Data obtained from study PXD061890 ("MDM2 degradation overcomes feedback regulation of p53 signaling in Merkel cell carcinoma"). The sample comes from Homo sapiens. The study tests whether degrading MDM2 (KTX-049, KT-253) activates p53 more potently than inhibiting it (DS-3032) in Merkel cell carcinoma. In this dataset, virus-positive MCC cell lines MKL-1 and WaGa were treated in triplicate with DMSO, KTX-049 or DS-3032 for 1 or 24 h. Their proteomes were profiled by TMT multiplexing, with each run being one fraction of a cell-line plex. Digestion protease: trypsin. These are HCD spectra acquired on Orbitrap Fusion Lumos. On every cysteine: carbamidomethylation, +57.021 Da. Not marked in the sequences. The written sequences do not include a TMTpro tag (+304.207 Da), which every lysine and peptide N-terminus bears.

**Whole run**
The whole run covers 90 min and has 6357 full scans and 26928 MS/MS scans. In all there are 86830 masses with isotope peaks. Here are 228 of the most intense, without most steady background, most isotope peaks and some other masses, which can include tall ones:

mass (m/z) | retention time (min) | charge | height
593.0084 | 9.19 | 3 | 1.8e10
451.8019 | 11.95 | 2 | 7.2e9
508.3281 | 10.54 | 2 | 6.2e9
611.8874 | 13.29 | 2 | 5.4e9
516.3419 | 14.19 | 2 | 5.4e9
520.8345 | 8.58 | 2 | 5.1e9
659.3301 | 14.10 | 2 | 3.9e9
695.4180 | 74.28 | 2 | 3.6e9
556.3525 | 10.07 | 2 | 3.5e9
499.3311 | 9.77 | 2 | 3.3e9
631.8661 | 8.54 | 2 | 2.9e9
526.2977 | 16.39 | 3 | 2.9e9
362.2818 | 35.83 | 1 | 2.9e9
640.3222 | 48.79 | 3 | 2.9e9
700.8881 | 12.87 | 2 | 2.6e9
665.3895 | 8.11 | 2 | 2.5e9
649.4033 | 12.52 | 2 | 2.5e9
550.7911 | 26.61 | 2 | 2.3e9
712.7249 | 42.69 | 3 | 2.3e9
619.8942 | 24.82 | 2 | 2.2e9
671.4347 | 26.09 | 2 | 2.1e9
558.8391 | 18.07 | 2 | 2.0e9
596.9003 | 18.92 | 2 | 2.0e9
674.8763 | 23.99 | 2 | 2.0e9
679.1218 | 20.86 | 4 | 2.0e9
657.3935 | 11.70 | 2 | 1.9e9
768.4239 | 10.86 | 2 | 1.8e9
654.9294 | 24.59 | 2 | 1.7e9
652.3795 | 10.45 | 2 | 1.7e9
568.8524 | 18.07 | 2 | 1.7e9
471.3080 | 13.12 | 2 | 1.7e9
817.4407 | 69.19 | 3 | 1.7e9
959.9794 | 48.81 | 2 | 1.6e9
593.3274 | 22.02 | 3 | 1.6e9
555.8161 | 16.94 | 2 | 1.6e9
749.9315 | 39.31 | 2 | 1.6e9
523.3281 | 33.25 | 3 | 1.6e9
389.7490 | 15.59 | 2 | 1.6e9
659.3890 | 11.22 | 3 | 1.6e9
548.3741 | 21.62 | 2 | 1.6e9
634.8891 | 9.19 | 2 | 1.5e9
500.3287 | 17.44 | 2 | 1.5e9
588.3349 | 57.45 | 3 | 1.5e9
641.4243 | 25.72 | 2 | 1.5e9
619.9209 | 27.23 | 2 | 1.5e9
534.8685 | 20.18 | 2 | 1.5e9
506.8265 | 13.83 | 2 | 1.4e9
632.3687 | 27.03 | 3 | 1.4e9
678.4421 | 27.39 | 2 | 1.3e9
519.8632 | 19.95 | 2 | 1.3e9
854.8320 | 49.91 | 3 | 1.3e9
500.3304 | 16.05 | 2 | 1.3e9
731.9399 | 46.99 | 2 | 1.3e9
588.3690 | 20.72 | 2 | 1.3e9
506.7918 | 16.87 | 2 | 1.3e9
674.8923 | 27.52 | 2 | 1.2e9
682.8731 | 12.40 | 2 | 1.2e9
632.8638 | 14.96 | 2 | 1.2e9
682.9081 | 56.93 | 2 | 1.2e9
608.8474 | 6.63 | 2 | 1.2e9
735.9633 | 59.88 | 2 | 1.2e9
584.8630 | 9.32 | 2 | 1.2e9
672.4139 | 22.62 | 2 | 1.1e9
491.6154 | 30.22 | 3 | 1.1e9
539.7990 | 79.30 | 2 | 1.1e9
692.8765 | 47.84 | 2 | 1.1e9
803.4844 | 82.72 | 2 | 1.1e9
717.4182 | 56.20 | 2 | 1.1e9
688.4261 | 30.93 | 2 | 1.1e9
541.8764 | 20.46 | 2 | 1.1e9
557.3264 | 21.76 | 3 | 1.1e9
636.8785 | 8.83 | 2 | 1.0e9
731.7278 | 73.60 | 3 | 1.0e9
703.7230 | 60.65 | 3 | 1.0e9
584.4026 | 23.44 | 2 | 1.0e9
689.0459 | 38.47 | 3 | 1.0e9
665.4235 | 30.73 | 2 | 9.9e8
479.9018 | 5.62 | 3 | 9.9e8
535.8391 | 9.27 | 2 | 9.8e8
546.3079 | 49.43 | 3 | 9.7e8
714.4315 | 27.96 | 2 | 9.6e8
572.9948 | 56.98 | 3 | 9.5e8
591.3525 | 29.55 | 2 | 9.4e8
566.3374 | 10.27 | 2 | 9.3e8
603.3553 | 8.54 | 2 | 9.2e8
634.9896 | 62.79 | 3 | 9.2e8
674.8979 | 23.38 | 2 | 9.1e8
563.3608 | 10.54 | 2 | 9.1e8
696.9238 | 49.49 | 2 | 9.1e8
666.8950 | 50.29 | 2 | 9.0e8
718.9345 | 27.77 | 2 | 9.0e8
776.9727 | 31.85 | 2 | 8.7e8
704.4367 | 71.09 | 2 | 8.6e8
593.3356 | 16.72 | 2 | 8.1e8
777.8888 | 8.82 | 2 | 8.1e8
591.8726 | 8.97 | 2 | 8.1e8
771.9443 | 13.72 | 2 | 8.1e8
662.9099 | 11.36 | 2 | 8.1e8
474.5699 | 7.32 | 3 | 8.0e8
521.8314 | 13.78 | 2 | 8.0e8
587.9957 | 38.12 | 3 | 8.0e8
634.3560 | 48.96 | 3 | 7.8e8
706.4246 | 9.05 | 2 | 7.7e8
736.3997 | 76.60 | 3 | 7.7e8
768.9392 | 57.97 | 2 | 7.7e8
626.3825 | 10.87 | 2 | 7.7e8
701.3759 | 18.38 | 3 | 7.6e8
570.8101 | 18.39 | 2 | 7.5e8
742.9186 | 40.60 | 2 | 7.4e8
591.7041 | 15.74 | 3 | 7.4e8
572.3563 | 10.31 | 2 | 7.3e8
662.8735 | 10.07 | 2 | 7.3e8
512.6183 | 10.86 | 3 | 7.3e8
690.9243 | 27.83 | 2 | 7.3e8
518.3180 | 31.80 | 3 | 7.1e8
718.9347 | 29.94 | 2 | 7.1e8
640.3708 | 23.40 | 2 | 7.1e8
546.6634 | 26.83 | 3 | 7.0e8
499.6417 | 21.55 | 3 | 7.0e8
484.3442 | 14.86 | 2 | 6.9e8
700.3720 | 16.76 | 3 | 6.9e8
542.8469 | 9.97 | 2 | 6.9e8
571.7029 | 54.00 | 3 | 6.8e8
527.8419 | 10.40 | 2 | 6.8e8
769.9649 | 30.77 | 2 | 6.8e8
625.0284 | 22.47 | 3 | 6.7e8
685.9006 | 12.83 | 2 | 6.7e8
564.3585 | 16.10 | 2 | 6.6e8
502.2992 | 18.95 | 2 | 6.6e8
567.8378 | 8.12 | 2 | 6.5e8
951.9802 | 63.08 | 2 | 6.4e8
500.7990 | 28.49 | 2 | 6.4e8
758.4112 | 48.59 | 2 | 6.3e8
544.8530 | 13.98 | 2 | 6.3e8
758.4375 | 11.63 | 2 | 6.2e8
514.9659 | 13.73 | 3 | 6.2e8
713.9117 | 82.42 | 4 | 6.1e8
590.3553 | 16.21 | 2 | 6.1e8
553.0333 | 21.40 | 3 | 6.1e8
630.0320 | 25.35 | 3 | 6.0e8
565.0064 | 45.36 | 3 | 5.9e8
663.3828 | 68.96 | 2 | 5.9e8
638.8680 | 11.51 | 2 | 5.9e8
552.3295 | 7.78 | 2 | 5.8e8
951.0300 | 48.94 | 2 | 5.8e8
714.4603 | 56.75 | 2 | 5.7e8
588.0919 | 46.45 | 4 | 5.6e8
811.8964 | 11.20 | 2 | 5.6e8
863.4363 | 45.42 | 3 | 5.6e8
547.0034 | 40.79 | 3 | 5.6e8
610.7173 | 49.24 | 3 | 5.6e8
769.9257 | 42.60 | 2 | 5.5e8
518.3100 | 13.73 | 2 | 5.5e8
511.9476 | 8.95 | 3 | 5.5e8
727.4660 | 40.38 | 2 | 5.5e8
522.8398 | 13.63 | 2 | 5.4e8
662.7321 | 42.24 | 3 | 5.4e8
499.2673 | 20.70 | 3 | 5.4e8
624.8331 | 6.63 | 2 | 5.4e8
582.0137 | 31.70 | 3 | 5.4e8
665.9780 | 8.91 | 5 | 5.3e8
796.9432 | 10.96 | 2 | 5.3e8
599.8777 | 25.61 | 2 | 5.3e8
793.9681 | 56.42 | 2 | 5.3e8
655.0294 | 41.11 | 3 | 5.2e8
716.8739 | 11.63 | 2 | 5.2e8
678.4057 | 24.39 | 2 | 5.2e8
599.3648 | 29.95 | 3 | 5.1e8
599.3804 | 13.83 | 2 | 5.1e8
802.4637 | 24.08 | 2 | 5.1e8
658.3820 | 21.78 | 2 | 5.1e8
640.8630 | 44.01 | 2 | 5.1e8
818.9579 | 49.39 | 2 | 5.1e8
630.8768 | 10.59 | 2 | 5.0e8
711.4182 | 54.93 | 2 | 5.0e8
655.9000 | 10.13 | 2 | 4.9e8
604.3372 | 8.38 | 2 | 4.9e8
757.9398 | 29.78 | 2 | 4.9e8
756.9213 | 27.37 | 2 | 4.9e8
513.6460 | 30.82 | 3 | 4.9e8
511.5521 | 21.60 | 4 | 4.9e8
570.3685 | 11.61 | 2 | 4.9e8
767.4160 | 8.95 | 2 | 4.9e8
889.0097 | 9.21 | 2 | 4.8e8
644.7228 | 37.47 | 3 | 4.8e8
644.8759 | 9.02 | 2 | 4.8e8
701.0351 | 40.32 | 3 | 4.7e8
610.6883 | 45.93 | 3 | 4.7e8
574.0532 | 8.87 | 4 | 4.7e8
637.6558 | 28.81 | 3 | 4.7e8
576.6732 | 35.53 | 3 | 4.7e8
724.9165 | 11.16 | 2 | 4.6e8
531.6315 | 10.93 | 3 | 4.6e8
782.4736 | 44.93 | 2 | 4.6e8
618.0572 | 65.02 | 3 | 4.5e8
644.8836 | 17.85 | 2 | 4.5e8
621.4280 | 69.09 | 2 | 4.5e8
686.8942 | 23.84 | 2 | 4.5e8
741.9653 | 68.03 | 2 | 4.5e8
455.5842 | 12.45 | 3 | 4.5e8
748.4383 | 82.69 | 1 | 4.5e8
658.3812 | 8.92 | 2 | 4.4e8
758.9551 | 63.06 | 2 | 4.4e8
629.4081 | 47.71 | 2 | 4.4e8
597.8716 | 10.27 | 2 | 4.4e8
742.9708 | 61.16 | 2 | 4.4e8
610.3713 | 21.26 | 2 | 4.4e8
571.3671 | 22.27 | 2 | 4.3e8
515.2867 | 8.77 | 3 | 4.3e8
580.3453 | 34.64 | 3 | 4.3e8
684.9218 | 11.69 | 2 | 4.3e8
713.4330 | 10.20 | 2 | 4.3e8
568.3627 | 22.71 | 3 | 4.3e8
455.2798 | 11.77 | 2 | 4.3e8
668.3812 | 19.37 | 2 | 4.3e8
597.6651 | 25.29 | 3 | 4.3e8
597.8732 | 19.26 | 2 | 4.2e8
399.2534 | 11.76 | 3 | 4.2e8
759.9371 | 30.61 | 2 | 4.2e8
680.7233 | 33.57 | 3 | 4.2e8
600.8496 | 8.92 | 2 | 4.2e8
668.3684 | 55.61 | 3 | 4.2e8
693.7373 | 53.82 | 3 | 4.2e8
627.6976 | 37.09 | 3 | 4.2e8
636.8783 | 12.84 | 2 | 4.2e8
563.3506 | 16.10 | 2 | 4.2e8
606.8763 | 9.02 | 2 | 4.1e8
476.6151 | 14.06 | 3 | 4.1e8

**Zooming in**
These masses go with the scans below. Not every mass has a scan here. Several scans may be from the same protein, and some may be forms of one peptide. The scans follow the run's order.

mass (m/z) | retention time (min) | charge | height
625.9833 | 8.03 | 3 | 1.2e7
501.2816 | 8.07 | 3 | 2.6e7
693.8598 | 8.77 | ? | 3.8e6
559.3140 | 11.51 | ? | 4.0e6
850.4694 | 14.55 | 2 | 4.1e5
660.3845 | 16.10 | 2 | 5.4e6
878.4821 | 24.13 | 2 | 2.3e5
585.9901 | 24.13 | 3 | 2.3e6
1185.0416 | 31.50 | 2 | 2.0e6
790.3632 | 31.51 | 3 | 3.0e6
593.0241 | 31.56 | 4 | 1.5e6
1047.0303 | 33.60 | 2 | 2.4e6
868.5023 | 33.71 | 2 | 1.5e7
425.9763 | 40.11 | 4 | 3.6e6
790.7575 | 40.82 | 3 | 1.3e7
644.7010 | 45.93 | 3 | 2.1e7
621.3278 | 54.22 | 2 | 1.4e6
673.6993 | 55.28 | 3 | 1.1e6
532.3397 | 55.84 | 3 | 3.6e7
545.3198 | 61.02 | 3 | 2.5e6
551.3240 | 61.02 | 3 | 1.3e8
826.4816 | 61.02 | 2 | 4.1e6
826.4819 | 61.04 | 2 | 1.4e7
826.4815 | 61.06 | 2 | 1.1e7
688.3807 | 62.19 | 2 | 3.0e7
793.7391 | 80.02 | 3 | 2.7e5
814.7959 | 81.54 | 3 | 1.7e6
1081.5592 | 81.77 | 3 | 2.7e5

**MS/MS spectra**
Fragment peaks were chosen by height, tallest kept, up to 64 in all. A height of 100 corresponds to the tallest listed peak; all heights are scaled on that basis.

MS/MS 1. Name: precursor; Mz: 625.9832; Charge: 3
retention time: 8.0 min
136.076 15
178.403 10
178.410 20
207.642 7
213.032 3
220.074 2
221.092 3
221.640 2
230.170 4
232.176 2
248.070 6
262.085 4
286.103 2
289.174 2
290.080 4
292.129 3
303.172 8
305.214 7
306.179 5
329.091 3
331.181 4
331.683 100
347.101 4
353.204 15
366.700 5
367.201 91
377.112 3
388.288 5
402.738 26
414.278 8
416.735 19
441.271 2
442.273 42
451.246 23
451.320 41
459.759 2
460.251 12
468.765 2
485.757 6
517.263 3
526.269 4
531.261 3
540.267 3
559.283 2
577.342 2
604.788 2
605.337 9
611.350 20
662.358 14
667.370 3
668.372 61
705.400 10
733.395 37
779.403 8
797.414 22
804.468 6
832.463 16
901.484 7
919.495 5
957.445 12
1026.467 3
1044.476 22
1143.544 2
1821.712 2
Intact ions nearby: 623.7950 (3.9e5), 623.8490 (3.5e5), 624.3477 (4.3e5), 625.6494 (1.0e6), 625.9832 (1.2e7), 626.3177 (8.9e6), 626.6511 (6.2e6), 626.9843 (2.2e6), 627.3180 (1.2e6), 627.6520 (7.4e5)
Best candidate: HYGAVSCEGCK
Estimated confidence: almost certain
Source protein: Nuclear receptor subfamily 2 group C member 2 (NR2C2, P49116)
What each peak is:
136.076 15 imm(Y)
178.403 10 n/a
178.410 20 n/a
207.642 7 n/a
213.032 3 n/a
220.074 2 internal SC-28
221.092 3 internal YG
221.640 2 b1(2+)
230.170 4 n/a
232.176 2 n/a
248.070 6 internal SC
262.085 4 internal CE-28
286.103 2 n/a
289.174 2 n/a
290.080 4 internal CE
292.129 3 internal YGA
303.172 8 b2(2+)
305.214 7 intact tag
306.179 5 y2(2+)
329.091 3 internal CEG-18
331.181 4 n/a
331.683 100 b3(2+)
347.101 4 internal CEG
353.204 15 n/a
366.700 5 n/a
367.201 91 b4(2+)
377.112 3 internal SCE
388.288 5 n/a
402.738 26 n/a
414.278 8 a1
416.735 19 b5(2+)
441.271 2 n/a
442.273 42 b1
451.246 23 b6-18(2+)
451.320 41 y1
459.759 2 n/a
460.251 12 b6(2+)
468.765 2 n/a
485.757 6 n/a
517.263 3 n/a
526.269 4 n/a
531.261 3 b7-18(2+)
540.267 3 b7(2+)
559.283 2 n/a
577.342 2 a2
604.788 2 b8(2+)
605.337 9 b2
611.350 20 y2
662.358 14 b3
667.370 3 n/a
668.372 61 y3
705.400 10 a4
733.395 37 b4
779.403 8 y4-18
797.414 22 y4
804.468 6 a5
832.463 16 b5
901.484 7 b6-18
919.495 5 b6
957.445 12 y5
1026.467 3 y6-18
1044.476 22 y6
1143.544 2 y7
1821.712 2 n/a

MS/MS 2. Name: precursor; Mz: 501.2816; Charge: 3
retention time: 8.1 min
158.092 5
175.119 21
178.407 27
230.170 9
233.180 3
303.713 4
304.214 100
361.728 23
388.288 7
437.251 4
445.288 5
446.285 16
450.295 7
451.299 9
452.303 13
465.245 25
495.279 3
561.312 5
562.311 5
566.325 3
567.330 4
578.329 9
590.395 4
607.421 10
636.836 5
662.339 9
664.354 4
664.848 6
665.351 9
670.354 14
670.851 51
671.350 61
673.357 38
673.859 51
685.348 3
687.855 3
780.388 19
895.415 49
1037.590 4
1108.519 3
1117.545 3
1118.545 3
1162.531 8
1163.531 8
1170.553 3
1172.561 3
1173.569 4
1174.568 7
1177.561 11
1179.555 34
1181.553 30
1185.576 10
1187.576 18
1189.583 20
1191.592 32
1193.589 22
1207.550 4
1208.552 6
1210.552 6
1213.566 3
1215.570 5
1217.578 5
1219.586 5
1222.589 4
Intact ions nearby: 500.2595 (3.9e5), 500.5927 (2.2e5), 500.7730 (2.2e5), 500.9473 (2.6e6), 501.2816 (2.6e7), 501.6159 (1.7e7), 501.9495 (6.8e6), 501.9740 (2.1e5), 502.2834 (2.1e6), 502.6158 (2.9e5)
Best candidate: CLSDDKR
Estimated confidence: almost certain
Source protein: Cofilin-2 (CFL2, Q9Y281)
What each peak is:
158.092 5 y1-17
175.119 21 y1
178.407 27 n/a
230.170 9 n/a
233.180 3 n/a
303.713 4 n/a
304.214 100 y2(2+)
361.728 23 y3(2+)
388.288 7 n/a
437.251 4 a1
445.288 5 n/a
446.285 16 n/a
450.295 7 n/a
451.299 9 n/a
452.303 13 n/a
465.245 25 b1
495.279 3 p-18(3+)
561.312 5 n/a
562.311 5 n/a
566.325 3 n/a
567.330 4 n/a
578.329 9 b2
590.395 4 y2-17
607.421 10 y2
636.836 5 n/a
662.339 9 n/a
664.354 4 n/a
664.848 6 n/a
665.351 9 n/a
670.354 14 n/a
670.851 51 n/a
671.350 61 n/a
673.357 38 n/a
673.859 51 n/a
685.348 3 n/a
687.855 3 n/a
780.388 19 b4
895.415 49 b5
1037.590 4 y6
1108.519 3 n/a
1117.545 3 n/a
1118.545 3 n/a
1162.531 8 n/a
1163.531 8 n/a
1170.553 3 n/a
1172.561 3 n/a
1173.569 4 n/a
1174.568 7 n/a
1177.561 11 n/a
1179.555 34 n/a
1181.553 30 n/a
1185.576 10 n/a
1187.576 18 n/a
1189.583 20 n/a
1191.592 32 n/a
1193.589 22 n/a
1207.550 4 n/a
1208.552 6 n/a
1210.552 6 n/a
1213.566 3 n/a
1215.570 5 n/a
1217.578 5 n/a
1219.586 5 n/a
1222.589 4 n/a

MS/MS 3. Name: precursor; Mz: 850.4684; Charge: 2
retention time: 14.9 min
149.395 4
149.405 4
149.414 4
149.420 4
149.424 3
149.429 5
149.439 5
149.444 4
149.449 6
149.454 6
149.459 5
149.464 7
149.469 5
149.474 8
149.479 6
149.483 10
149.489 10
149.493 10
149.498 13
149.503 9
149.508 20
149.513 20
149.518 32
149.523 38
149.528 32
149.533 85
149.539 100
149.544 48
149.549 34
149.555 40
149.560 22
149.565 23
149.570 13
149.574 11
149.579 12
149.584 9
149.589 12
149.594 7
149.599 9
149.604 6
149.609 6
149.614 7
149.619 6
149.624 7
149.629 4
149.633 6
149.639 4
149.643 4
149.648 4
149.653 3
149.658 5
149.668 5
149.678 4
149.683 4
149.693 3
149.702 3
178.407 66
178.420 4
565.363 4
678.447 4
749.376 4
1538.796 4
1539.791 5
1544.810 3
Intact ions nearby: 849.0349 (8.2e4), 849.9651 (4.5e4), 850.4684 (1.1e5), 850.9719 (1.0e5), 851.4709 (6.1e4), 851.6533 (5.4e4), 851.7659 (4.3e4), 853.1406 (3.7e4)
Best candidate: SNQDCIINK
Estimated confidence: highly likely
Source protein: Nuclear receptor subfamily 2 group C member 2 (NR2C2, P49116)
What each peak is:
149.395 4 n/a
149.405 4 n/a
149.414 4 n/a
149.420 4 n/a
149.424 3 n/a
149.429 5 n/a
149.439 5 n/a
149.444 4 n/a
149.449 6 n/a
149.454 6 n/a
149.459 5 n/a
149.464 7 n/a
149.469 5 n/a
149.474 8 n/a
149.479 6 n/a
149.483 10 n/a
149.489 10 n/a
149.493 10 n/a
149.498 13 n/a
149.503 9 n/a
149.508 20 n/a
149.513 20 n/a
149.518 32 n/a
149.523 38 n/a
149.528 32 n/a
149.533 85 n/a
149.539 100 n/a
149.544 48 n/a
149.549 34 n/a
149.555 40 n/a
149.560 22 n/a
149.565 23 n/a
149.570 13 n/a
149.574 11 n/a
149.579 12 n/a
149.584 9 n/a
149.589 12 n/a
149.594 7 n/a
149.599 9 n/a
149.604 6 n/a
149.609 6 n/a
149.614 7 n/a
149.619 6 n/a
149.624 7 n/a
149.629 4 n/a
149.633 6 n/a
149.639 4 n/a
149.643 4 n/a
149.648 4 n/a
149.653 3 n/a
149.658 5 n/a
149.668 5 n/a
149.678 4 n/a
149.683 4 n/a
149.693 3 n/a
149.702 3 n/a
178.407 66 n/a
178.420 4 n/a
565.363 4 y2
678.447 4 y3
749.376 4 b4
1538.796 4 n/a
1539.791 5 n/a
1544.810 3 n/a

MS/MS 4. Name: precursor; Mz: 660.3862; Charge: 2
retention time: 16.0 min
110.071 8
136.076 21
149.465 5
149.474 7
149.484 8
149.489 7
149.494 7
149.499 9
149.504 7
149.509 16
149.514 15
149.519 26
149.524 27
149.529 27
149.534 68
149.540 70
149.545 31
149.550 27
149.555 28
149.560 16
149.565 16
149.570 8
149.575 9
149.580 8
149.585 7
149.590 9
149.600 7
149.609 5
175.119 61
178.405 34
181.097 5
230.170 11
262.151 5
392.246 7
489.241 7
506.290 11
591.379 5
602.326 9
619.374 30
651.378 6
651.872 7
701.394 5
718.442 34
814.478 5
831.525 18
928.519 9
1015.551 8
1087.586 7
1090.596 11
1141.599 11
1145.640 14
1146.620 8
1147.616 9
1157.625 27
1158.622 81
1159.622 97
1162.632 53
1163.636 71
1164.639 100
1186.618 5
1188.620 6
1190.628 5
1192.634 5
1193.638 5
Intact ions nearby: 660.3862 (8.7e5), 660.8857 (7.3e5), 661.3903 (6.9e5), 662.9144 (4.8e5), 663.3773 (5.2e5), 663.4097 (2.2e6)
Best candidate: SNLVLQADR
Estimated confidence: almost certain
Source protein: U5 small nuclear ribonucleoprotein 200 kDa helicase (SNRNP200, O75643)
What each peak is:
110.071 8 n/a
136.076 21 n/a
149.465 5 n/a
149.474 7 n/a
149.484 8 n/a
149.489 7 n/a
149.494 7 n/a
149.499 9 n/a
149.504 7 n/a
149.509 16 n/a
149.514 15 n/a
149.519 26 n/a
149.524 27 n/a
149.529 27 n/a
149.534 68 n/a
149.540 70 n/a
149.545 31 n/a
149.550 27 n/a
149.555 28 n/a
149.560 16 n/a
149.565 16 n/a
149.570 8 n/a
149.575 9 n/a
149.580 8 n/a
149.585 7 n/a
149.590 9 n/a
149.600 7 n/a
149.609 5 n/a
175.119 61 y1
178.405 34 n/a
181.097 5 n/a
230.170 11 n/a
262.151 5 n/a
392.246 7 b1
489.241 7 y4
506.290 11 b2
591.379 5 a3
602.326 9 y5
619.374 30 b3
651.378 6 p-18(2+)
651.872 7 p-17(2+)
701.394 5 y6
718.442 34 b4
814.478 5 y7
831.525 18 b5
928.519 9 y8
1015.551 8 n/a
1087.586 7 n/a
1090.596 11 n/a
1141.599 11 n/a
1145.640 14 b8
1146.620 8 n/a
1147.616 9 n/a
1157.625 27 n/a
1158.622 81 n/a
1159.622 97 n/a
1162.632 53 n/a
1163.636 71 n/a
1164.639 100 n/a
1186.618 5 n/a
1188.620 6 n/a
1190.628 5 n/a
1192.634 5 n/a
1193.638 5 n/a

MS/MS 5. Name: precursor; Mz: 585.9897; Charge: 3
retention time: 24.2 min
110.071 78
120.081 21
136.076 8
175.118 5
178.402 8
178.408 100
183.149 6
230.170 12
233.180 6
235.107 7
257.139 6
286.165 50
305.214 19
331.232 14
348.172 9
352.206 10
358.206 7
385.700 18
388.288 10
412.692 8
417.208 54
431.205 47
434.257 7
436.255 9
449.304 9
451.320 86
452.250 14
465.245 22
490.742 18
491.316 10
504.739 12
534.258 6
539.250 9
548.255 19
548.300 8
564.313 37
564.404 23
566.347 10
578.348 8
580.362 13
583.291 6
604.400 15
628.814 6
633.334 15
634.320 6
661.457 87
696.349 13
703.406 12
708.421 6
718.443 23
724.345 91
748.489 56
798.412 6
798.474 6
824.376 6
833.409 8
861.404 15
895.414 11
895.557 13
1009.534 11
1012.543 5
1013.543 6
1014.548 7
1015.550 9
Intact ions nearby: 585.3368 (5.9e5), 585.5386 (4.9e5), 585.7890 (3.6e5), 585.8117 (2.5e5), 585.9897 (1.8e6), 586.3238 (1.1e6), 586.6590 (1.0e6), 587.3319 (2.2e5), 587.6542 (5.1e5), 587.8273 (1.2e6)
Best candidate: CVCHFSPLK
Estimated confidence: almost certain
Source protein: Proliferation-associated protein 2G4 (PA2G4, Q9UQ80)
What each peak is:
110.071 78 imm(H)
120.081 21 imm(F)
136.076 8 n/a
175.118 5 n/a
178.402 8 n/a
178.408 100 n/a
183.149 6 n/a
230.170 12 n/a
233.180 6 n/a
235.107 7 internal FS
257.139 6 n/a
286.165 50 n/a
305.214 19 intact tag
331.232 14 y3(2+)
348.172 9 n/a
352.206 10 n/a
358.206 7 n/a
385.700 18 n/a
388.288 10 n/a
412.692 8 n/a
417.208 54 n/a
431.205 47 b4(2+)
434.257 7 n/a
436.255 9 n/a
449.304 9 n/a
451.320 86 y1
452.250 14 n/a
465.245 22 b1
490.742 18 n/a
491.316 10 n/a
504.739 12 b5(2+)
534.258 6 n/a
539.250 9 b6-18(2+)
548.255 19 b6(2+)
548.300 8 n/a
564.313 37 b2
564.404 23 y2
566.347 10 n/a
578.348 8 n/a
580.362 13 n/a
583.291 6 n/a
604.400 15 n/a
628.814 6 n/a
633.334 15 n/a
634.320 6 n/a
661.457 87 y3
696.349 13 a3
703.406 12 n/a
708.421 6 n/a
718.443 23 n/a
724.345 91 b3
748.489 56 y4
798.412 6 n/a
798.474 6 n/a
824.376 6 n/a
833.409 8 a4
861.404 15 b4
895.414 11 n/a
895.557 13 y5
1009.534 11 n/a
1012.543 5 n/a
1013.543 6 n/a
1014.548 7 n/a
1015.550 9 n/a

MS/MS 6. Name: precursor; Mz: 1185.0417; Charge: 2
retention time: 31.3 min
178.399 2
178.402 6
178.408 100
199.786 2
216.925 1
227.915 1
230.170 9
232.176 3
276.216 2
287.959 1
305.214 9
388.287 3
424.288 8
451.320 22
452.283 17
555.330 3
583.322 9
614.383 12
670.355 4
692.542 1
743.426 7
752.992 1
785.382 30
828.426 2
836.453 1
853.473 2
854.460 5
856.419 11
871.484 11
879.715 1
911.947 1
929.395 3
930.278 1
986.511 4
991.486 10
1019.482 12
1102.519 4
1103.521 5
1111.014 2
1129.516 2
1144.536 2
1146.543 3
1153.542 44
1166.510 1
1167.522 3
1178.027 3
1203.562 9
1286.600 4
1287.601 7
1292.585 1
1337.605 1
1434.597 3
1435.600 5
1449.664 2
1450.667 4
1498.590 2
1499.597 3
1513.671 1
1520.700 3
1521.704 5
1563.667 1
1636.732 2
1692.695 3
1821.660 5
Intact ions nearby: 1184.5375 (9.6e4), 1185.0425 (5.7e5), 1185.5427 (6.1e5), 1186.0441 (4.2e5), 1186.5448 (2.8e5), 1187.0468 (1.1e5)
Best candidate: FMSDAYM(ox)GCDQEYK
Estimated confidence: almost certain
Source protein: U5 small nuclear ribonucleoprotein 200 kDa helicase (SNRNP200, O75643)
What each peak is:
178.399 2 n/a
178.402 6 n/a
178.408 100 n/a
199.786 2 n/a
216.925 1 n/a
227.915 1 n/a
230.170 9 n/a
232.176 3 n/a
276.216 2 n/a
287.959 1 n/a
305.214 9 intact tag
388.287 3 n/a
424.288 8 a1
451.320 22 y1
452.283 17 b1
555.330 3 a2
583.322 9 b2
614.383 12 y2
670.355 4 b3
692.542 1 n/a
743.426 7 y3
752.992 1 n/a
785.382 30 b4
828.426 2 a5
836.453 1 n/a
853.473 2 y4-18
854.460 5 y4-17
856.419 11 b5
871.484 11 y4
879.715 1 n/a
911.947 1 n/a
929.395 3 n/a
930.278 1 n/a
986.511 4 y5
991.486 10 a6
1019.482 12 b6
1102.519 4 b7-64
1103.521 5 b7-64+i
1111.014 2 n/a
1129.516 2 y6-17
1144.536 2 n/a
1146.543 3 y6
1153.542 44 n/a
1166.510 1 b7
1167.522 3 n/a
1178.027 3 n/a
1203.562 9 y7
1286.600 4 y8-64
1287.601 7 n/a
1292.585 1 n/a
1337.605 1 n/a
1434.597 3 b10-64
1435.600 5 b10-64+i
1449.664 2 y9-64
1450.667 4 n/a
1498.590 2 b10
1499.597 3 b10+i
1513.671 1 y9
1520.700 3 y10-64
1521.704 5 y10-64+i
1563.667 1 n/a
1636.732 2 n/a
1692.695 3 n/a
1821.660 5 n/a

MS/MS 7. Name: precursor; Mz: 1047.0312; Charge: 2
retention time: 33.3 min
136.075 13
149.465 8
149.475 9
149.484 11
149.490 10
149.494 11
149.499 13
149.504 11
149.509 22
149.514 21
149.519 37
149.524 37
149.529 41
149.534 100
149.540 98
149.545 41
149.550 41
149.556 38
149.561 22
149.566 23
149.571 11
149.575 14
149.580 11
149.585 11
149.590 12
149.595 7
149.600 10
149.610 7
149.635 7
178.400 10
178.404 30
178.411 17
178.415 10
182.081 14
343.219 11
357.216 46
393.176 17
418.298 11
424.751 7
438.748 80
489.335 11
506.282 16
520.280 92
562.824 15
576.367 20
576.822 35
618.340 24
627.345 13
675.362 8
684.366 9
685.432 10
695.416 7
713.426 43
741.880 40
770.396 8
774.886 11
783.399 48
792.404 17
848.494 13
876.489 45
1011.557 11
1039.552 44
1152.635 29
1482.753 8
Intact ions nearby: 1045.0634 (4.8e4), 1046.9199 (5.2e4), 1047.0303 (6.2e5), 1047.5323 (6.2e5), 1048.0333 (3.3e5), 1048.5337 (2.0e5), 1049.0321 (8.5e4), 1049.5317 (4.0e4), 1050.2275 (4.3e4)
Best candidate: IASHYYITNDTVQTY
Estimated confidence: almost certain
Source protein: U5 small nuclear ribonucleoprotein 200 kDa helicase (SNRNP200, O75643)
What each peak is:
136.075 13 imm(Y)
149.465 8 n/a
149.475 9 n/a
149.484 11 n/a
149.490 10 n/a
149.494 11 n/a
149.499 13 n/a
149.504 11 n/a
149.509 22 n/a
149.514 21 n/a
149.519 37 n/a
149.524 37 n/a
149.529 41 n/a
149.534 100 n/a
149.540 98 n/a
149.545 41 n/a
149.550 41 n/a
149.556 38 n/a
149.561 22 n/a
149.566 23 n/a
149.571 11 n/a
149.575 14 n/a
149.580 11 n/a
149.585 11 n/a
149.590 12 n/a
149.595 7 n/a
149.600 10 n/a
149.610 7 n/a
149.635 7 n/a
178.400 10 n/a
178.404 30 n/a
178.411 17 n/a
178.415 10 n/a
182.081 14 y1
343.219 11 n/a
357.216 46 n/a
393.176 17 y3-18
418.298 11 b1
424.751 7 n/a
438.748 80 n/a
489.335 11 b2
506.282 16 n/a
520.280 92 n/a
562.824 15 n/a
576.367 20 b3
576.822 35 b7(2+)
618.340 24 b8-18(2+)
627.345 13 b8(2+)
675.362 8 b9-18(2+)
684.366 9 b9(2+)
685.432 10 a4
695.416 7 b4-18
713.426 43 b4
741.880 40 b10(2+)
770.396 8 n/a
774.886 11 n/a
783.399 48 b11-18(2+)
792.404 17 b11(2+)
848.494 13 a5
876.489 45 b5
1011.557 11 a6
1039.552 44 b6
1152.635 29 b7
1482.753 8 b10

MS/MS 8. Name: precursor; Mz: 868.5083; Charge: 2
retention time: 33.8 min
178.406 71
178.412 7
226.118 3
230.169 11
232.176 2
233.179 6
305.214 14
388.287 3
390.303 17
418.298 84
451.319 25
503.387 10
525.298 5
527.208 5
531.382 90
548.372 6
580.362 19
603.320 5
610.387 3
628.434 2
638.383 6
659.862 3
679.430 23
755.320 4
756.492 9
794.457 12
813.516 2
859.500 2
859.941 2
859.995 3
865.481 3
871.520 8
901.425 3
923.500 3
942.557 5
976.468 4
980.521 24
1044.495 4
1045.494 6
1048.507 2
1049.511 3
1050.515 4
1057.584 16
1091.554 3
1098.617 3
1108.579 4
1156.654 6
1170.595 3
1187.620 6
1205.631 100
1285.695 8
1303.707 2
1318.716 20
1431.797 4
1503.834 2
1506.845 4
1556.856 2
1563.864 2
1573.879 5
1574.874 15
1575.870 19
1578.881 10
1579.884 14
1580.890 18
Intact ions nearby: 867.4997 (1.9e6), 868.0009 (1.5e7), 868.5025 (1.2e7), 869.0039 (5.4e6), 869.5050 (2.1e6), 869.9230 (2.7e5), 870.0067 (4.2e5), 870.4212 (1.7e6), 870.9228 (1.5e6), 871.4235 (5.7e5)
Best candidate: LLPQGEDVEK
Estimated confidence: almost certain
Source protein: m7GpppN-mRNA hydrolase (DCP2, Q8IU60)
What each peak is:
178.406 71 n/a
178.412 7 n/a
226.118 3 internal PQ
230.169 11 n/a
232.176 2 n/a
233.179 6 n/a
305.214 14 intact tag
388.287 3 n/a
390.303 17 a1
418.298 84 b1
451.319 25 y1
503.387 10 a2
525.298 5 n/a
527.208 5 internal PQGED
531.382 90 b2
548.372 6 n/a
580.362 19 y2
603.320 5 y8(2+)
610.387 3 n/a
628.434 2 b3
638.383 6 n/a
659.862 3 y9(2+)
679.430 23 y3
755.320 4 n/a
756.492 9 b4
794.457 12 y4
813.516 2 b5
859.500 2 p-18(2+)
859.941 2 n/a
859.995 3 p-17(2+)
865.481 3 n/a
871.520 8 n/a
901.425 3 n/a
923.500 3 y5
942.557 5 b6
976.468 4 n/a
980.521 24 y6
1044.495 4 n/a
1045.494 6 n/a
1048.507 2 n/a
1049.511 3 n/a
1050.515 4 n/a
1057.584 16 b7
1091.554 3 y7-17
1098.617 3 n/a
1108.579 4 y7
1156.654 6 b8
1170.595 3 n/a
1187.620 6 y8-18
1205.631 100 y8
1285.695 8 b9
1303.707 2 n/a
1318.716 20 y9
1431.797 4 n/a
1503.834 2 n/a
1506.845 4 n/a
1556.856 2 n/a
1563.864 2 n/a
1573.879 5 n/a
1574.874 15 n/a
1575.870 19 n/a
1578.881 10 n/a
1579.884 14 n/a
1580.890 18 n/a

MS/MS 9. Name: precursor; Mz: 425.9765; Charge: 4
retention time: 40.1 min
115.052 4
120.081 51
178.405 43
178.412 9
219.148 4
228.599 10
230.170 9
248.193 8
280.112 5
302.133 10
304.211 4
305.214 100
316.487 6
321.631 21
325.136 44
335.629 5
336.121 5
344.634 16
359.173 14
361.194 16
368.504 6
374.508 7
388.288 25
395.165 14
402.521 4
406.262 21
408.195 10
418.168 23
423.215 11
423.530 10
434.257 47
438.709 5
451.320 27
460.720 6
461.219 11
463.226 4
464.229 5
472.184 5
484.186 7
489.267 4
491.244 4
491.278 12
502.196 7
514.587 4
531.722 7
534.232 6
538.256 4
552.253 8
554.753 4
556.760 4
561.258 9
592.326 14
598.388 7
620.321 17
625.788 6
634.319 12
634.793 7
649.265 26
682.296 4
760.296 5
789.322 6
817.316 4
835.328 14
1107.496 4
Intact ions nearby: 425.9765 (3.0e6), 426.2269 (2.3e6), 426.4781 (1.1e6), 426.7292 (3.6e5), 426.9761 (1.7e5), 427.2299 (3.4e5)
Best candidate: EGEFVAQFK, carrying a calcium ion in place of two protons (+37.947 Da) at an undetermined site
Estimated confidence: highly likely
Source protein: Proliferation-associated protein 2G4 (PA2G4, Q9UQ80)
What each peak is:
115.052 4 n/a
120.081 51 imm(F)
178.405 43 n/a
178.412 9 n/a
219.148 4 n/a
228.599 10 n/a
230.170 9 n/a
248.193 8 n/a
280.112 5 n/a
302.133 10 n/a
304.211 4 n/a
305.214 100 intact tag
316.487 6 n/a
321.631 21 n/a
325.136 44 n/a
335.629 5 n/a
336.121 5 n/a
344.634 16 n/a
359.173 14 n/a
361.194 16 n/a
368.504 6 n/a
374.508 7 n/a
388.288 25 n/a
395.165 14 n/a
402.521 4 n/a
406.262 21 a1
408.195 10 n/a
418.168 23 n/a
423.215 11 n/a
423.530 10 n/a
434.257 47 b1
438.709 5 n/a
451.320 27 y1
460.720 6 n/a
461.219 11 n/a
463.226 4 n/a
464.229 5 n/a
472.184 5 n/a
484.186 7 n/a
489.267 4 n/a
491.244 4 n/a
491.278 12 b2
502.196 7 n/a
514.587 4 n/a
531.722 7 n/a
534.232 6 n/a
538.256 4 n/a
552.253 8 n/a
554.753 4 n/a
556.760 4 n/a
561.258 9 n/a
592.326 14 n/a
598.388 7 y2
620.321 17 n/a
625.788 6 n/a
634.319 12 y8(2+)
634.793 7 n/a
649.265 26 n/a
682.296 4 n/a
760.296 5 n/a
789.322 6 n/a
817.316 4 n/a
835.328 14 n/a
1107.496 4 n/a

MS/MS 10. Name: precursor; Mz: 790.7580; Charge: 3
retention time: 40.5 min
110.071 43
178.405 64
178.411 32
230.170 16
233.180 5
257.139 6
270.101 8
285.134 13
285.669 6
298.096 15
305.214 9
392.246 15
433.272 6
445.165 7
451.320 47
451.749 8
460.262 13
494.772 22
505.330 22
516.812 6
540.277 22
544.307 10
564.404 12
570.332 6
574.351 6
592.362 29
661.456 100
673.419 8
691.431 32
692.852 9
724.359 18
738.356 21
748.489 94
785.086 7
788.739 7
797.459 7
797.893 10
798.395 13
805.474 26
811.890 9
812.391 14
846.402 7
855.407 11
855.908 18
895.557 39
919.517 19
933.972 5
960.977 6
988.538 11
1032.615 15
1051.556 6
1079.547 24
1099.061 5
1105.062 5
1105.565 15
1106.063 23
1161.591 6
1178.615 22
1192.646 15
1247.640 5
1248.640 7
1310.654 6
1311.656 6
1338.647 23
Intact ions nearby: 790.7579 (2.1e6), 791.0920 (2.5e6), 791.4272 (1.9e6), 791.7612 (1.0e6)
Against scan 5, the neutral mass is about 614.30 Da heavier. The peaks in common include that scan's y1, y2, y3, y4 and y5. Shifted by that mass, divided by the ion's charge: scan 5's b1 to 1079.547 (b7 here), b2 to 1178.615 (b8 here), b3 to 1338.647 (b9 here), b4(2+) to 738.356 (b10(2+) here), b5(2+) to 811.890 (b11(2+) here).
Best candidate: SISVNNCVCHFSPLK
Estimated confidence: almost certain
Source protein: Proliferation-associated protein 2G4 (PA2G4, Q9UQ80)
What each peak is:
110.071 43 imm(H)
178.405 64 n/a
178.411 32 n/a
230.170 16 n/a
233.180 5 n/a
257.139 6 internal HF-28
270.101 8 internal CH-28
285.134 13 internal HF
285.669 6 n/a
298.096 15 internal CH
305.214 9 intact tag
392.246 15 b1
433.272 6 n/a
445.165 7 internal CHF
451.320 47 y1
451.749 8 n/a
460.262 13 n/a
494.772 22 n/a
505.330 22 b2
516.812 6 y6(2+)
540.277 22 n/a
544.307 10 n/a
564.404 12 y2
570.332 6 n/a
574.351 6 b3-18
592.362 29 b3
661.456 100 y3
673.419 8 b4-18
691.431 32 b4
692.852 9 n/a
724.359 18 n/a
738.356 21 b10(2+)
748.489 94 y4
785.086 7 p-17(3+)
788.739 7 n/a
797.459 7 n/a
797.893 10 n/a
798.395 13 n/a
805.474 26 b5
811.890 9 b11(2+)
812.391 14 b11(2+)+i
846.402 7 b12-18(2+)
855.407 11 b12(2+)
855.908 18 b12(2+)+i
895.557 39 y5
919.517 19 b6
933.972 5 n/a
960.977 6 n/a
988.538 11 n/a
1032.615 15 y6
1051.556 6 a7
1079.547 24 b7
1099.061 5 n/a
1105.062 5 n/a
1105.565 15 n/a
1106.063 23 n/a
1161.591 6 b8-17
1178.615 22 b8
1192.646 15 y7
1247.640 5 n/a
1248.640 7 n/a
1310.654 6 a9
1311.656 6 a9+i
1338.647 23 b9

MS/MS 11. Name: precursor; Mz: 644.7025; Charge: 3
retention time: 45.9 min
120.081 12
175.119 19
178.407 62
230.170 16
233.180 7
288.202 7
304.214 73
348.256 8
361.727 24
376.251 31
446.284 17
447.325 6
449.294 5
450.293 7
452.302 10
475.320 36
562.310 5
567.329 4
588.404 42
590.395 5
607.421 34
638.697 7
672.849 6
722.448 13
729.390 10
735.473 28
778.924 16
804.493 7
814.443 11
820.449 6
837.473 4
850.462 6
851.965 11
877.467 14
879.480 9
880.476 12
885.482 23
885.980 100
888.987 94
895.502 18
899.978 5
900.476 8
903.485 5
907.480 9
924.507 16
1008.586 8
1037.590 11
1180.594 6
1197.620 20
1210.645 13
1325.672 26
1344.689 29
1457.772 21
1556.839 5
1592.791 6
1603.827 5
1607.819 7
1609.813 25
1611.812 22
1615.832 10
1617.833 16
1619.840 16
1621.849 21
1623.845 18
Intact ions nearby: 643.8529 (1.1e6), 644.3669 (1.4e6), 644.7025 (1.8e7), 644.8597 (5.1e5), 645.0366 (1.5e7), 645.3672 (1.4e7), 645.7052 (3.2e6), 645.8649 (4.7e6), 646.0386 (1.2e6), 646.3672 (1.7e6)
Compared with scan 2, this peptide measures about 430.26 Da heavier. Recurring here: scan 2's y1, y2, y2(2+), y3(2+) and y6. Moved by the same mass: scan 2's b1 to 895.502 (b5 here), b2 to 1008.586 (b6 here), b4 to 1210.645 (b8 here), b5 to 1325.672 (b9 here).
Best candidate: AVLFCLSDDKR
Estimated confidence: almost certain
Source protein: Cofilin-2 (CFL2, Q9Y281)
What each peak is:
120.081 12 imm(F)
175.119 19 y1
178.407 62 n/a
230.170 16 n/a
233.180 7 n/a
288.202 7 n/a
304.214 73 y2(2+)
348.256 8 a1
361.727 24 y3(2+)
376.251 31 b1
446.284 17 n/a
447.325 6 a2
449.294 5 n/a
450.293 7 n/a
452.302 10 n/a
475.320 36 b2
562.310 5 n/a
567.329 4 n/a
588.404 42 b3
590.395 5 y2-17
607.421 34 y2
638.697 7 p-18(3+)
672.849 6 y8(2+)
722.448 13 y3
729.390 10 y9(2+)
735.473 28 b4
778.924 16 y10(2+)
804.493 7 n/a
814.443 11 n/a
820.449 6 y4-17
837.473 4 y4
850.462 6 n/a
851.965 11 n/a
877.467 14 n/a
879.480 9 n/a
880.476 12 n/a
885.482 23 n/a
885.980 100 n/a
888.987 94 n/a
895.502 18 b5
899.978 5 n/a
900.476 8 n/a
903.485 5 n/a
907.480 9 y5-17
924.507 16 y5
1008.586 8 b6
1037.590 11 y6
1180.594 6 y7-17
1197.620 20 y7
1210.645 13 b8
1325.672 26 b9
1344.689 29 y8
1457.772 21 y9
1556.839 5 y10
1592.791 6 n/a
1603.827 5 n/a
1607.819 7 n/a
1609.813 25 n/a
1611.812 22 n/a
1615.832 10 n/a
1617.833 16 n/a
1619.840 16 n/a
1621.849 21 n/a
1623.845 18 n/a

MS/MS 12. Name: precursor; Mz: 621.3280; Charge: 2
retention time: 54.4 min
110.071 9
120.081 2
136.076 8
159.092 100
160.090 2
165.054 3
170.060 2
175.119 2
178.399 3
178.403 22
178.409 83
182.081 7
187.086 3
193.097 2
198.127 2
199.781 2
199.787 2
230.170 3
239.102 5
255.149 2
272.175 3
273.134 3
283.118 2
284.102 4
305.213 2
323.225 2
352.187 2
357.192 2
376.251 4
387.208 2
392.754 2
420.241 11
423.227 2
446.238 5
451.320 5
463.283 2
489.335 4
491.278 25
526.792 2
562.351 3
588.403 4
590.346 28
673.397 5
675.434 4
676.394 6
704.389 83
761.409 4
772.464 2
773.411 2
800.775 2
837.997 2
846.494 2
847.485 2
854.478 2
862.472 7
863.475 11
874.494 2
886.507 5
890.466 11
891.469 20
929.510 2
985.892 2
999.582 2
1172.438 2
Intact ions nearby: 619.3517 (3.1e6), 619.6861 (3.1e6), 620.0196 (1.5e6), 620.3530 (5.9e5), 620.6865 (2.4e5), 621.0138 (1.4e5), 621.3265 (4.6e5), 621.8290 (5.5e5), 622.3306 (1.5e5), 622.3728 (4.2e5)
Best candidate: DAVNWLGY
Estimated confidence: almost certain
Source protein: U5 small nuclear ribonucleoprotein 200 kDa helicase (SNRNP200, O75643)
What each peak is:
110.071 9 n/a
120.081 2 n/a
136.076 8 imm(Y)
159.092 100 imm(W)
160.090 2 n/a
165.054 3 n/a
170.060 2 n/a
175.119 2 n/a
178.399 3 n/a
178.403 22 n/a
178.409 83 n/a
182.081 7 y1
187.086 3 n/a
193.097 2 n/a
198.127 2 n/a
199.781 2 n/a
199.787 2 n/a
230.170 3 n/a
239.102 5 y2
255.149 2 n/a
272.175 3 n/a
273.134 3 n/a
283.118 2 n/a
284.102 4 n/a
305.213 2 intact tag
323.225 2 n/a
352.187 2 y3
357.192 2 internal WLG
376.251 4 n/a
387.208 2 n/a
392.754 2 n/a
420.241 11 b1
423.227 2 n/a
446.238 5 n/a
451.320 5 n/a
463.283 2 a2
489.335 4 n/a
491.278 25 b2
526.792 2 n/a
562.351 3 a3
588.403 4 n/a
590.346 28 b3
673.397 5 n/a
675.434 4 n/a
676.394 6 a4
704.389 83 b4
761.409 4 n/a
772.464 2 n/a
773.411 2 n/a
800.775 2 n/a
837.997 2 n/a
846.494 2 n/a
847.485 2 n/a
854.478 2 n/a
862.472 7 a5
863.475 11 n/a
874.494 2 n/a
886.507 5 n/a
890.466 11 b5
891.469 20 n/a
929.510 2 n/a
985.892 2 n/a
999.582 2 n/a
1172.438 2 n/a

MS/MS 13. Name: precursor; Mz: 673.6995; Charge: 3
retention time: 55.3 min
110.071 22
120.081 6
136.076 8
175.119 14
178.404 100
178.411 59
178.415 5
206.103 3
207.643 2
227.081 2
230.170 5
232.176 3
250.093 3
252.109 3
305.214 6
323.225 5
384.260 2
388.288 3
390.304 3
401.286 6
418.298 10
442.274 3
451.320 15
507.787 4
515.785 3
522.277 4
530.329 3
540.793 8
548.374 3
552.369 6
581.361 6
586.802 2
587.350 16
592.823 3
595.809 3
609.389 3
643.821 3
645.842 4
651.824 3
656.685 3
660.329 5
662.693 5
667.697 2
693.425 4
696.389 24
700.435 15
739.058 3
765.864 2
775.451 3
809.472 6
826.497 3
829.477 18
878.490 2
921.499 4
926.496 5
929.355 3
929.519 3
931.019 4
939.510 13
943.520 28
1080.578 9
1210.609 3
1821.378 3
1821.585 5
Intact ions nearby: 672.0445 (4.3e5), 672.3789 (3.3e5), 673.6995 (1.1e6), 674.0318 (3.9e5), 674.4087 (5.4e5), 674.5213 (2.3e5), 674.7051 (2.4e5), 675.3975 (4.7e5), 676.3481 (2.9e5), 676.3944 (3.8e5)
Best candidate: no peptide assigned

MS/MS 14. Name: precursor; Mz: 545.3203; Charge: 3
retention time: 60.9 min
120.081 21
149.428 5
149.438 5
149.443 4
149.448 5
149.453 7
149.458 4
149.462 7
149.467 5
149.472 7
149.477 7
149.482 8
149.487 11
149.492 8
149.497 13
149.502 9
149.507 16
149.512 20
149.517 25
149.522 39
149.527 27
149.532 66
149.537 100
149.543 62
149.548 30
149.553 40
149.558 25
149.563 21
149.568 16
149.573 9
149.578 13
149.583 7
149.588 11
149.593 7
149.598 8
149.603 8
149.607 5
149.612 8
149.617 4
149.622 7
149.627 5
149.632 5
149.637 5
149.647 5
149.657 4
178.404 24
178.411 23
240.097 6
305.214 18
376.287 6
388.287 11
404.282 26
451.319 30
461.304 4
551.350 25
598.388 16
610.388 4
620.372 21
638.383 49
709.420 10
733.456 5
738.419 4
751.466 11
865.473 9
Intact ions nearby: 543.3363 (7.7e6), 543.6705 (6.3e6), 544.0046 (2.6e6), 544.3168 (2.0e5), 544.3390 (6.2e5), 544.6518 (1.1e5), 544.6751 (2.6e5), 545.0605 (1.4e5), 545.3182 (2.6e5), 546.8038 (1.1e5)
Best candidate: VFSLSS(-h2o)EFK
Estimated confidence: less likely
Not ruled out: VFSLS(-h2o)SEFK, less likely; VFSLSSE(-h2o)FK, less likely
Positional isomers that this scan does not fully resolve.
Source protein: U5 small nuclear ribonucleoprotein 200 kDa helicase (SNRNP200, O75643)
What each peak is, taking the likeliest candidate:
120.081 21 imm(F)
149.428 5 n/a
149.438 5 n/a
149.443 4 n/a
149.448 5 n/a
149.453 7 n/a
149.458 4 n/a
149.462 7 n/a
149.467 5 n/a
149.472 7 n/a
149.477 7 n/a
149.482 8 n/a
149.487 11 n/a
149.492 8 n/a
149.497 13 n/a
149.502 9 n/a
149.507 16 n/a
149.512 20 n/a
149.517 25 n/a
149.522 39 n/a
149.527 27 n/a
149.532 66 n/a
149.537 100 n/a
149.543 62 n/a
149.548 30 n/a
149.553 40 n/a
149.558 25 n/a
149.563 21 n/a
149.568 16 n/a
149.573 9 n/a
149.578 13 n/a
149.583 7 n/a
149.588 11 n/a
149.593 7 n/a
149.598 8 n/a
149.603 8 n/a
149.607 5 n/a
149.612 8 n/a
149.617 4 n/a
149.622 7 n/a
149.627 5 n/a
149.632 5 n/a
149.637 5 n/a
149.647 5 n/a
149.657 4 n/a
178.404 24 n/a
178.411 23 n/a
240.097 6 n/a
305.214 18 intact tag
376.287 6 a1
388.287 11 n/a
404.282 26 b1
451.319 30 y1
461.304 4 n/a
551.350 25 b2
598.388 16 y2
610.388 4 a3
620.372 21 b3-18
638.383 49 b3
709.420 10 y3-18
733.456 5 b4-18
738.419 4 n/a
751.466 11 b4
865.473 9 y5-18

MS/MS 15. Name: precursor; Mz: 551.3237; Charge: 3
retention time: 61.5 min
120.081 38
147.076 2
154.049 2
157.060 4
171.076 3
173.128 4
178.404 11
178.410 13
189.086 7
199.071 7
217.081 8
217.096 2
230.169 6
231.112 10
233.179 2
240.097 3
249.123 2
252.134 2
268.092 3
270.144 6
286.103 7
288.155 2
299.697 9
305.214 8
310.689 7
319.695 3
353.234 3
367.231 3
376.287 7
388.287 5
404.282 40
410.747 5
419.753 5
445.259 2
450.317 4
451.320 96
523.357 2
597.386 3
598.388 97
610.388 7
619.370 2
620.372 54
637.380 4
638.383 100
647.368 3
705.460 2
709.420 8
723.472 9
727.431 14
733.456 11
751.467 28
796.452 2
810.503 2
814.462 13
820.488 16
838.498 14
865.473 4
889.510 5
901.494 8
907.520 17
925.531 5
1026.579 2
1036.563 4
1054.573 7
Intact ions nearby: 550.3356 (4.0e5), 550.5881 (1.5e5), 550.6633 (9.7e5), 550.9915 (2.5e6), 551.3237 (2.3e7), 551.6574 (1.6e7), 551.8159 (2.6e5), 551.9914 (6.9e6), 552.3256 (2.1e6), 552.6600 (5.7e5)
Best candidate: VFSLSSEFK
Estimated confidence: almost certain
Source protein: U5 small nuclear ribonucleoprotein 200 kDa helicase (SNRNP200, O75643)
What each peak is:
120.081 38 imm(F)
147.076 2 n/a
154.049 2 n/a
157.060 4 n/a
171.076 3 n/a
173.128 4 n/a
178.404 11 n/a
178.410 13 n/a
189.086 7 internal SE-28
199.071 7 internal SE-18
217.081 8 internal SE
217.096 2 n/a
230.169 6 n/a
231.112 10 n/a
233.179 2 n/a
240.097 3 n/a
249.123 2 n/a
252.134 2 n/a
268.092 3 n/a
270.144 6 internal SLS-18
286.103 7 n/a
288.155 2 internal SLS
299.697 9 y2(2+)
305.214 8 intact tag
310.689 7 n/a
319.695 3 n/a
353.234 3 n/a
367.231 3 n/a
376.287 7 a1
388.287 5 n/a
404.282 40 b1
410.747 5 n/a
419.753 5 n/a
445.259 2 n/a
450.317 4 n/a
451.320 96 y1
523.357 2 a2
597.386 3 n/a
598.388 97 y2
610.388 7 a3
619.370 2 n/a
620.372 54 b3-18
637.380 4 n/a
638.383 100 b3
647.368 3 n/a
705.460 2 n/a
709.420 8 y3-18
723.472 9 a4
727.431 14 y3
733.456 11 b4-18
751.467 28 b4
796.452 2 y4-18
810.503 2 a5
814.462 13 y4
820.488 16 b5-18
838.498 14 b5
865.473 4 n/a
889.510 5 n/a
901.494 8 y5
907.520 17 b6-18
925.531 5 b6
1026.579 2 a7
1036.563 4 b7-18
1054.573 7 b7

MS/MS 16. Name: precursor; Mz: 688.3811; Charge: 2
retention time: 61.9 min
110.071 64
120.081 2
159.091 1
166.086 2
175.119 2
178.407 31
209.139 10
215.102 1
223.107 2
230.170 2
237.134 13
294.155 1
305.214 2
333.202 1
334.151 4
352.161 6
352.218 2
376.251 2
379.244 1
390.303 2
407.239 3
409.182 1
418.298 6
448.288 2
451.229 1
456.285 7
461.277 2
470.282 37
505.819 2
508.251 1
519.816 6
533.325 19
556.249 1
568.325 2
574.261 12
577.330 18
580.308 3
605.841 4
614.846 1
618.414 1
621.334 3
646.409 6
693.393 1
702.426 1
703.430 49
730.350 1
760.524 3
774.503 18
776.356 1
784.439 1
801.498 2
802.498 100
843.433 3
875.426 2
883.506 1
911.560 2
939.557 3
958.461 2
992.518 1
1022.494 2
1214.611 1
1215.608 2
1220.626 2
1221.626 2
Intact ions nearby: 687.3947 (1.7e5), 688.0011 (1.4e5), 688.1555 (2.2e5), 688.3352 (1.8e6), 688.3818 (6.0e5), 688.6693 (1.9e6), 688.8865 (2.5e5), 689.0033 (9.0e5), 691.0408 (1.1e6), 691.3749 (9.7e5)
Best candidate: IDLGVHVDGF
Estimated confidence: almost certain
Source protein: Proliferation-associated protein 2G4 (PA2G4, Q9UQ80)
What each peak is:
110.071 64 imm(H)
120.081 2 imm(F)
159.091 1 n/a
166.086 2 y1
175.119 2 n/a
178.407 31 n/a
209.139 10 internal VH-28
215.102 1 internal VD
223.107 2 y2
230.170 2 n/a
237.134 13 internal VH
294.155 1 internal GVH
305.214 2 intact tag
333.202 1 n/a
334.151 4 n/a
352.161 6 internal HVD
352.218 2 n/a
376.251 2 n/a
379.244 1 n/a
390.303 2 a1
407.239 3 internal LGVH
409.182 1 internal HVDG
418.298 6 b1
448.288 2 n/a
451.229 1 internal VHVD
456.285 7 n/a
461.277 2 b6-18(2+)
470.282 37 b6(2+)
505.819 2 n/a
508.251 1 n/a
519.816 6 b7(2+)
533.325 19 b2
556.249 1 y5-18
568.325 2 b8-18(2+)
574.261 12 y5
577.330 18 b8(2+)
580.308 3 n/a
605.841 4 b9(2+)
614.846 1 n/a
618.414 1 a3
621.334 3 n/a
646.409 6 b3
693.393 1 n/a
702.426 1 n/a
703.430 49 b4
730.350 1 y7
760.524 3 n/a
774.503 18 a5
776.356 1 n/a
784.439 1 n/a
801.498 2 n/a
802.498 100 b5
843.433 3 y8
875.426 2 n/a
883.506 1 n/a
911.560 2 a6
939.557 3 b6
958.461 2 y9
992.518 1 n/a
1022.494 2 n/a
1214.611 1 n/a
1215.608 2 n/a
1220.626 2 n/a
1221.626 2 n/a

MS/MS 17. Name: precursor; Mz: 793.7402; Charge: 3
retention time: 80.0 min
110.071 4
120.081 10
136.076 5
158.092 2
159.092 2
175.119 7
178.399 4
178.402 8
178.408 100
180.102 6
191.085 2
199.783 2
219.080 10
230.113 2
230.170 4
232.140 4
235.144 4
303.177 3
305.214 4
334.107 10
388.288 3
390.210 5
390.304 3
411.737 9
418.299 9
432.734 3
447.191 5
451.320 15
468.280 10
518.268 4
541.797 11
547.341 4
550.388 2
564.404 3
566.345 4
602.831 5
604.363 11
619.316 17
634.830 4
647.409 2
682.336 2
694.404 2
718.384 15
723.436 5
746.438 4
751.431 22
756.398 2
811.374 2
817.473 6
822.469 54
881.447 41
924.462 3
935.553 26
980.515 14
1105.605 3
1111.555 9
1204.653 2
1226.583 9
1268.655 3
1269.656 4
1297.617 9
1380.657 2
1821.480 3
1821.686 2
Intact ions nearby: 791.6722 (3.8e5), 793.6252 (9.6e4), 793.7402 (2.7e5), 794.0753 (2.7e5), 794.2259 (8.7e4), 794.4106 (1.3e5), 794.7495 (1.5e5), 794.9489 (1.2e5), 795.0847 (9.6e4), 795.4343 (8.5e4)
Best candidate: LEGFALM(ox)ADMVYVTQSAGR
Estimated confidence: almost certain
Source protein: U5 small nuclear ribonucleoprotein 200 kDa helicase (SNRNP200, O75643)
What each peak is:
110.071 4 n/a
120.081 10 imm(F)
136.076 5 imm(Y)
158.092 2 y1-17
159.092 2 n/a
175.119 7 y1
178.399 4 n/a
178.402 8 n/a
178.408 100 n/a
180.102 6 n/a
191.085 2 internal M(ox)A-28
199.783 2 n/a
219.080 10 internal M(ox)A
230.113 2 internal TQ
230.170 4 n/a
232.140 4 y2
235.144 4 n/a
303.177 3 y3
305.214 4 intact tag
334.107 10 internal M(ox)AD
388.288 3 n/a
390.210 5 y4
390.304 3 a1
411.737 9 n/a
418.299 9 b1
432.734 3 n/a
447.191 5 internal LM(ox)AD
451.320 15 n/a
468.280 10 n/a
518.268 4 y5
541.797 11 n/a
547.341 4 b2
550.388 2 n/a
564.404 3 n/a
566.345 4 n/a
602.831 5 n/a
604.363 11 b3
619.316 17 y6
634.830 4 n/a
647.409 2 n/a
682.336 2 n/a
694.404 2 n/a
718.384 15 y7
723.436 5 a4
746.438 4 n/a
751.431 22 b4
756.398 2 n/a
811.374 2 n/a
817.473 6 n/a
822.469 54 b5
881.447 41 y8
924.462 3 n/a
935.553 26 b6
980.515 14 y9
1105.605 3 n/a
1111.555 9 y10
1204.653 2 b9-64
1226.583 9 y11
1268.655 3 b9
1269.656 4 b9+i
1297.617 9 y12
1380.657 2 y13-64
1821.480 3 n/a
1821.686 2 n/a

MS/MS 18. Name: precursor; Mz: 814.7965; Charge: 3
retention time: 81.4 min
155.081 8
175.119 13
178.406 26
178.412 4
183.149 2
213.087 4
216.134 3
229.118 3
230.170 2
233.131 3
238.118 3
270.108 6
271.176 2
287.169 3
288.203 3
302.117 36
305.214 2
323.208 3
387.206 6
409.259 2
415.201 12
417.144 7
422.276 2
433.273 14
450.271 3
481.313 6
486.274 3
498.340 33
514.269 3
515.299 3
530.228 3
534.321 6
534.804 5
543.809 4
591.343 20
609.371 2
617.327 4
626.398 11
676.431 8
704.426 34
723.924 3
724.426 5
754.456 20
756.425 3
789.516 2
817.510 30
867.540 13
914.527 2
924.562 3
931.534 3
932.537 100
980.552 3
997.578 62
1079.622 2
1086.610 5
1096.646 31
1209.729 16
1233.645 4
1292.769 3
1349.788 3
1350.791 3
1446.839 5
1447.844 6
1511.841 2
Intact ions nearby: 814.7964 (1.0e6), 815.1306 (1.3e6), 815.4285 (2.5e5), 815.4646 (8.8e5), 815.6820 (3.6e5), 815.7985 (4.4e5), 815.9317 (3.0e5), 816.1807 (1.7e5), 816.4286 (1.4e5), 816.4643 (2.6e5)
Best candidate: none found

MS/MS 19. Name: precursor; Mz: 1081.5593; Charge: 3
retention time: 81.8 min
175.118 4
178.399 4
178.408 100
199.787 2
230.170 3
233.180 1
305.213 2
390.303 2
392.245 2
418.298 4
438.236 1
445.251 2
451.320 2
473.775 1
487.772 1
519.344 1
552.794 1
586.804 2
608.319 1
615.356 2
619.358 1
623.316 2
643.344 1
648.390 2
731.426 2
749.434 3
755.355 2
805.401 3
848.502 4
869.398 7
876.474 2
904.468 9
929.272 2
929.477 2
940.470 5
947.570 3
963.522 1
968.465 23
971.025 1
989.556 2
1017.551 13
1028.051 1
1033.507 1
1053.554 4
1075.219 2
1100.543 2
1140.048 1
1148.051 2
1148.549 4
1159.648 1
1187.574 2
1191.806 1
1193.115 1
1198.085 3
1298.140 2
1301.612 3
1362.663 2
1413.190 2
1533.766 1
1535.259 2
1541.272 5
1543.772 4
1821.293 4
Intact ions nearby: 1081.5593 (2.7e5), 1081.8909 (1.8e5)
Best candidate: unknown

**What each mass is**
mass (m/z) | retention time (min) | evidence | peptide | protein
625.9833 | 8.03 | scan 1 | HYGAVSCEGCK | NR2C2
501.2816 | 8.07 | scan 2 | CLSDDKR | CFL2
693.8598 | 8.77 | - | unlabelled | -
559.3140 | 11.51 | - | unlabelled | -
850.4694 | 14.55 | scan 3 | SNQDCIINK | NR2C2
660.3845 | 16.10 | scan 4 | SNLVLQADR | SNRNP200
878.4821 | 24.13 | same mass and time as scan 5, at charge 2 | CVCHFSPLK | PA2G4
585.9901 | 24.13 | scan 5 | CVCHFSPLK | PA2G4
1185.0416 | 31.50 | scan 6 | FMSDAYM(ox)GCDQEYK | SNRNP200
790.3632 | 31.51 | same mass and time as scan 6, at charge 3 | FMSDAYM(ox)GCDQEYK | SNRNP200
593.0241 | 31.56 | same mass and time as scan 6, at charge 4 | FMSDAYM(ox)GCDQEYK | SNRNP200
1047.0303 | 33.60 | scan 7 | IASHYYITNDTVQTY | SNRNP200
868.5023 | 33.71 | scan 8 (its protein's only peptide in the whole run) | LLPQGEDVEK | DCP2 (rests on one peptide)
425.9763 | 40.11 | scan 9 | EGEFVAQFK with a calcium ion in place of two protons (+37.947 Da) (unlocalised) | PA2G4
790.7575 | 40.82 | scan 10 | SISVNNCVCHFSPLK | PA2G4
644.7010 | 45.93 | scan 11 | AVLFCLSDDKR | CFL2
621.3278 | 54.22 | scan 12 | DAVNWLGY | SNRNP200
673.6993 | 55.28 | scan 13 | unlabelled | -
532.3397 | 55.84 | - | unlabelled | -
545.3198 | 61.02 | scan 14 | VFSLSS(-h2o)EFK (site uncertain) | SNRNP200
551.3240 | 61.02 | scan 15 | VFSLSSEFK | SNRNP200
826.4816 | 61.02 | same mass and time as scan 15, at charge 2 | VFSLSSEFK | SNRNP200
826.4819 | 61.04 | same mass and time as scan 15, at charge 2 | VFSLSSEFK | SNRNP200
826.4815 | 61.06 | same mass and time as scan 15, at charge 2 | VFSLSSEFK | SNRNP200
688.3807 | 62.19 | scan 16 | IDLGVHVDGF | PA2G4
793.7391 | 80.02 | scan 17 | LEGFALM(ox)ADMVYVTQSAGR | SNRNP200
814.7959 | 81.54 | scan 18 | unlabelled | -
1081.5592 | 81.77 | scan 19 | unlabelled | -

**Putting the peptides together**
- Scans 1 and 3: 2 peptides of Nuclear receptor subfamily 2 group C member 2 (NR2C2, P49116). These scans cover residues 128-138 and 155-163 of its 596 residues.
- Scans 2 and 11: 2 peptides of Cofilin-2 (CFL2, Q9Y281). These scans cover residues 35-45 of its 166 residues.
- Scans 4, 6, 7, 12, 14, 15 and 17: 6 peptides of U5 small nuclear ribonucleoprotein 200 kDa helicase (SNRNP200, O75643). These scans cover residues 17-25, 915-922, 987-1001, 1017-1025, 1072-1090 and 2108-2121 of its 2136 residues.
- Scans 5, 9, 10 and 16: 4 peptides of Proliferation-associated protein 2G4 (PA2G4, Q9UQ80). These scans cover residues 79-93, 108-117 and 312-320 of its 394 residues.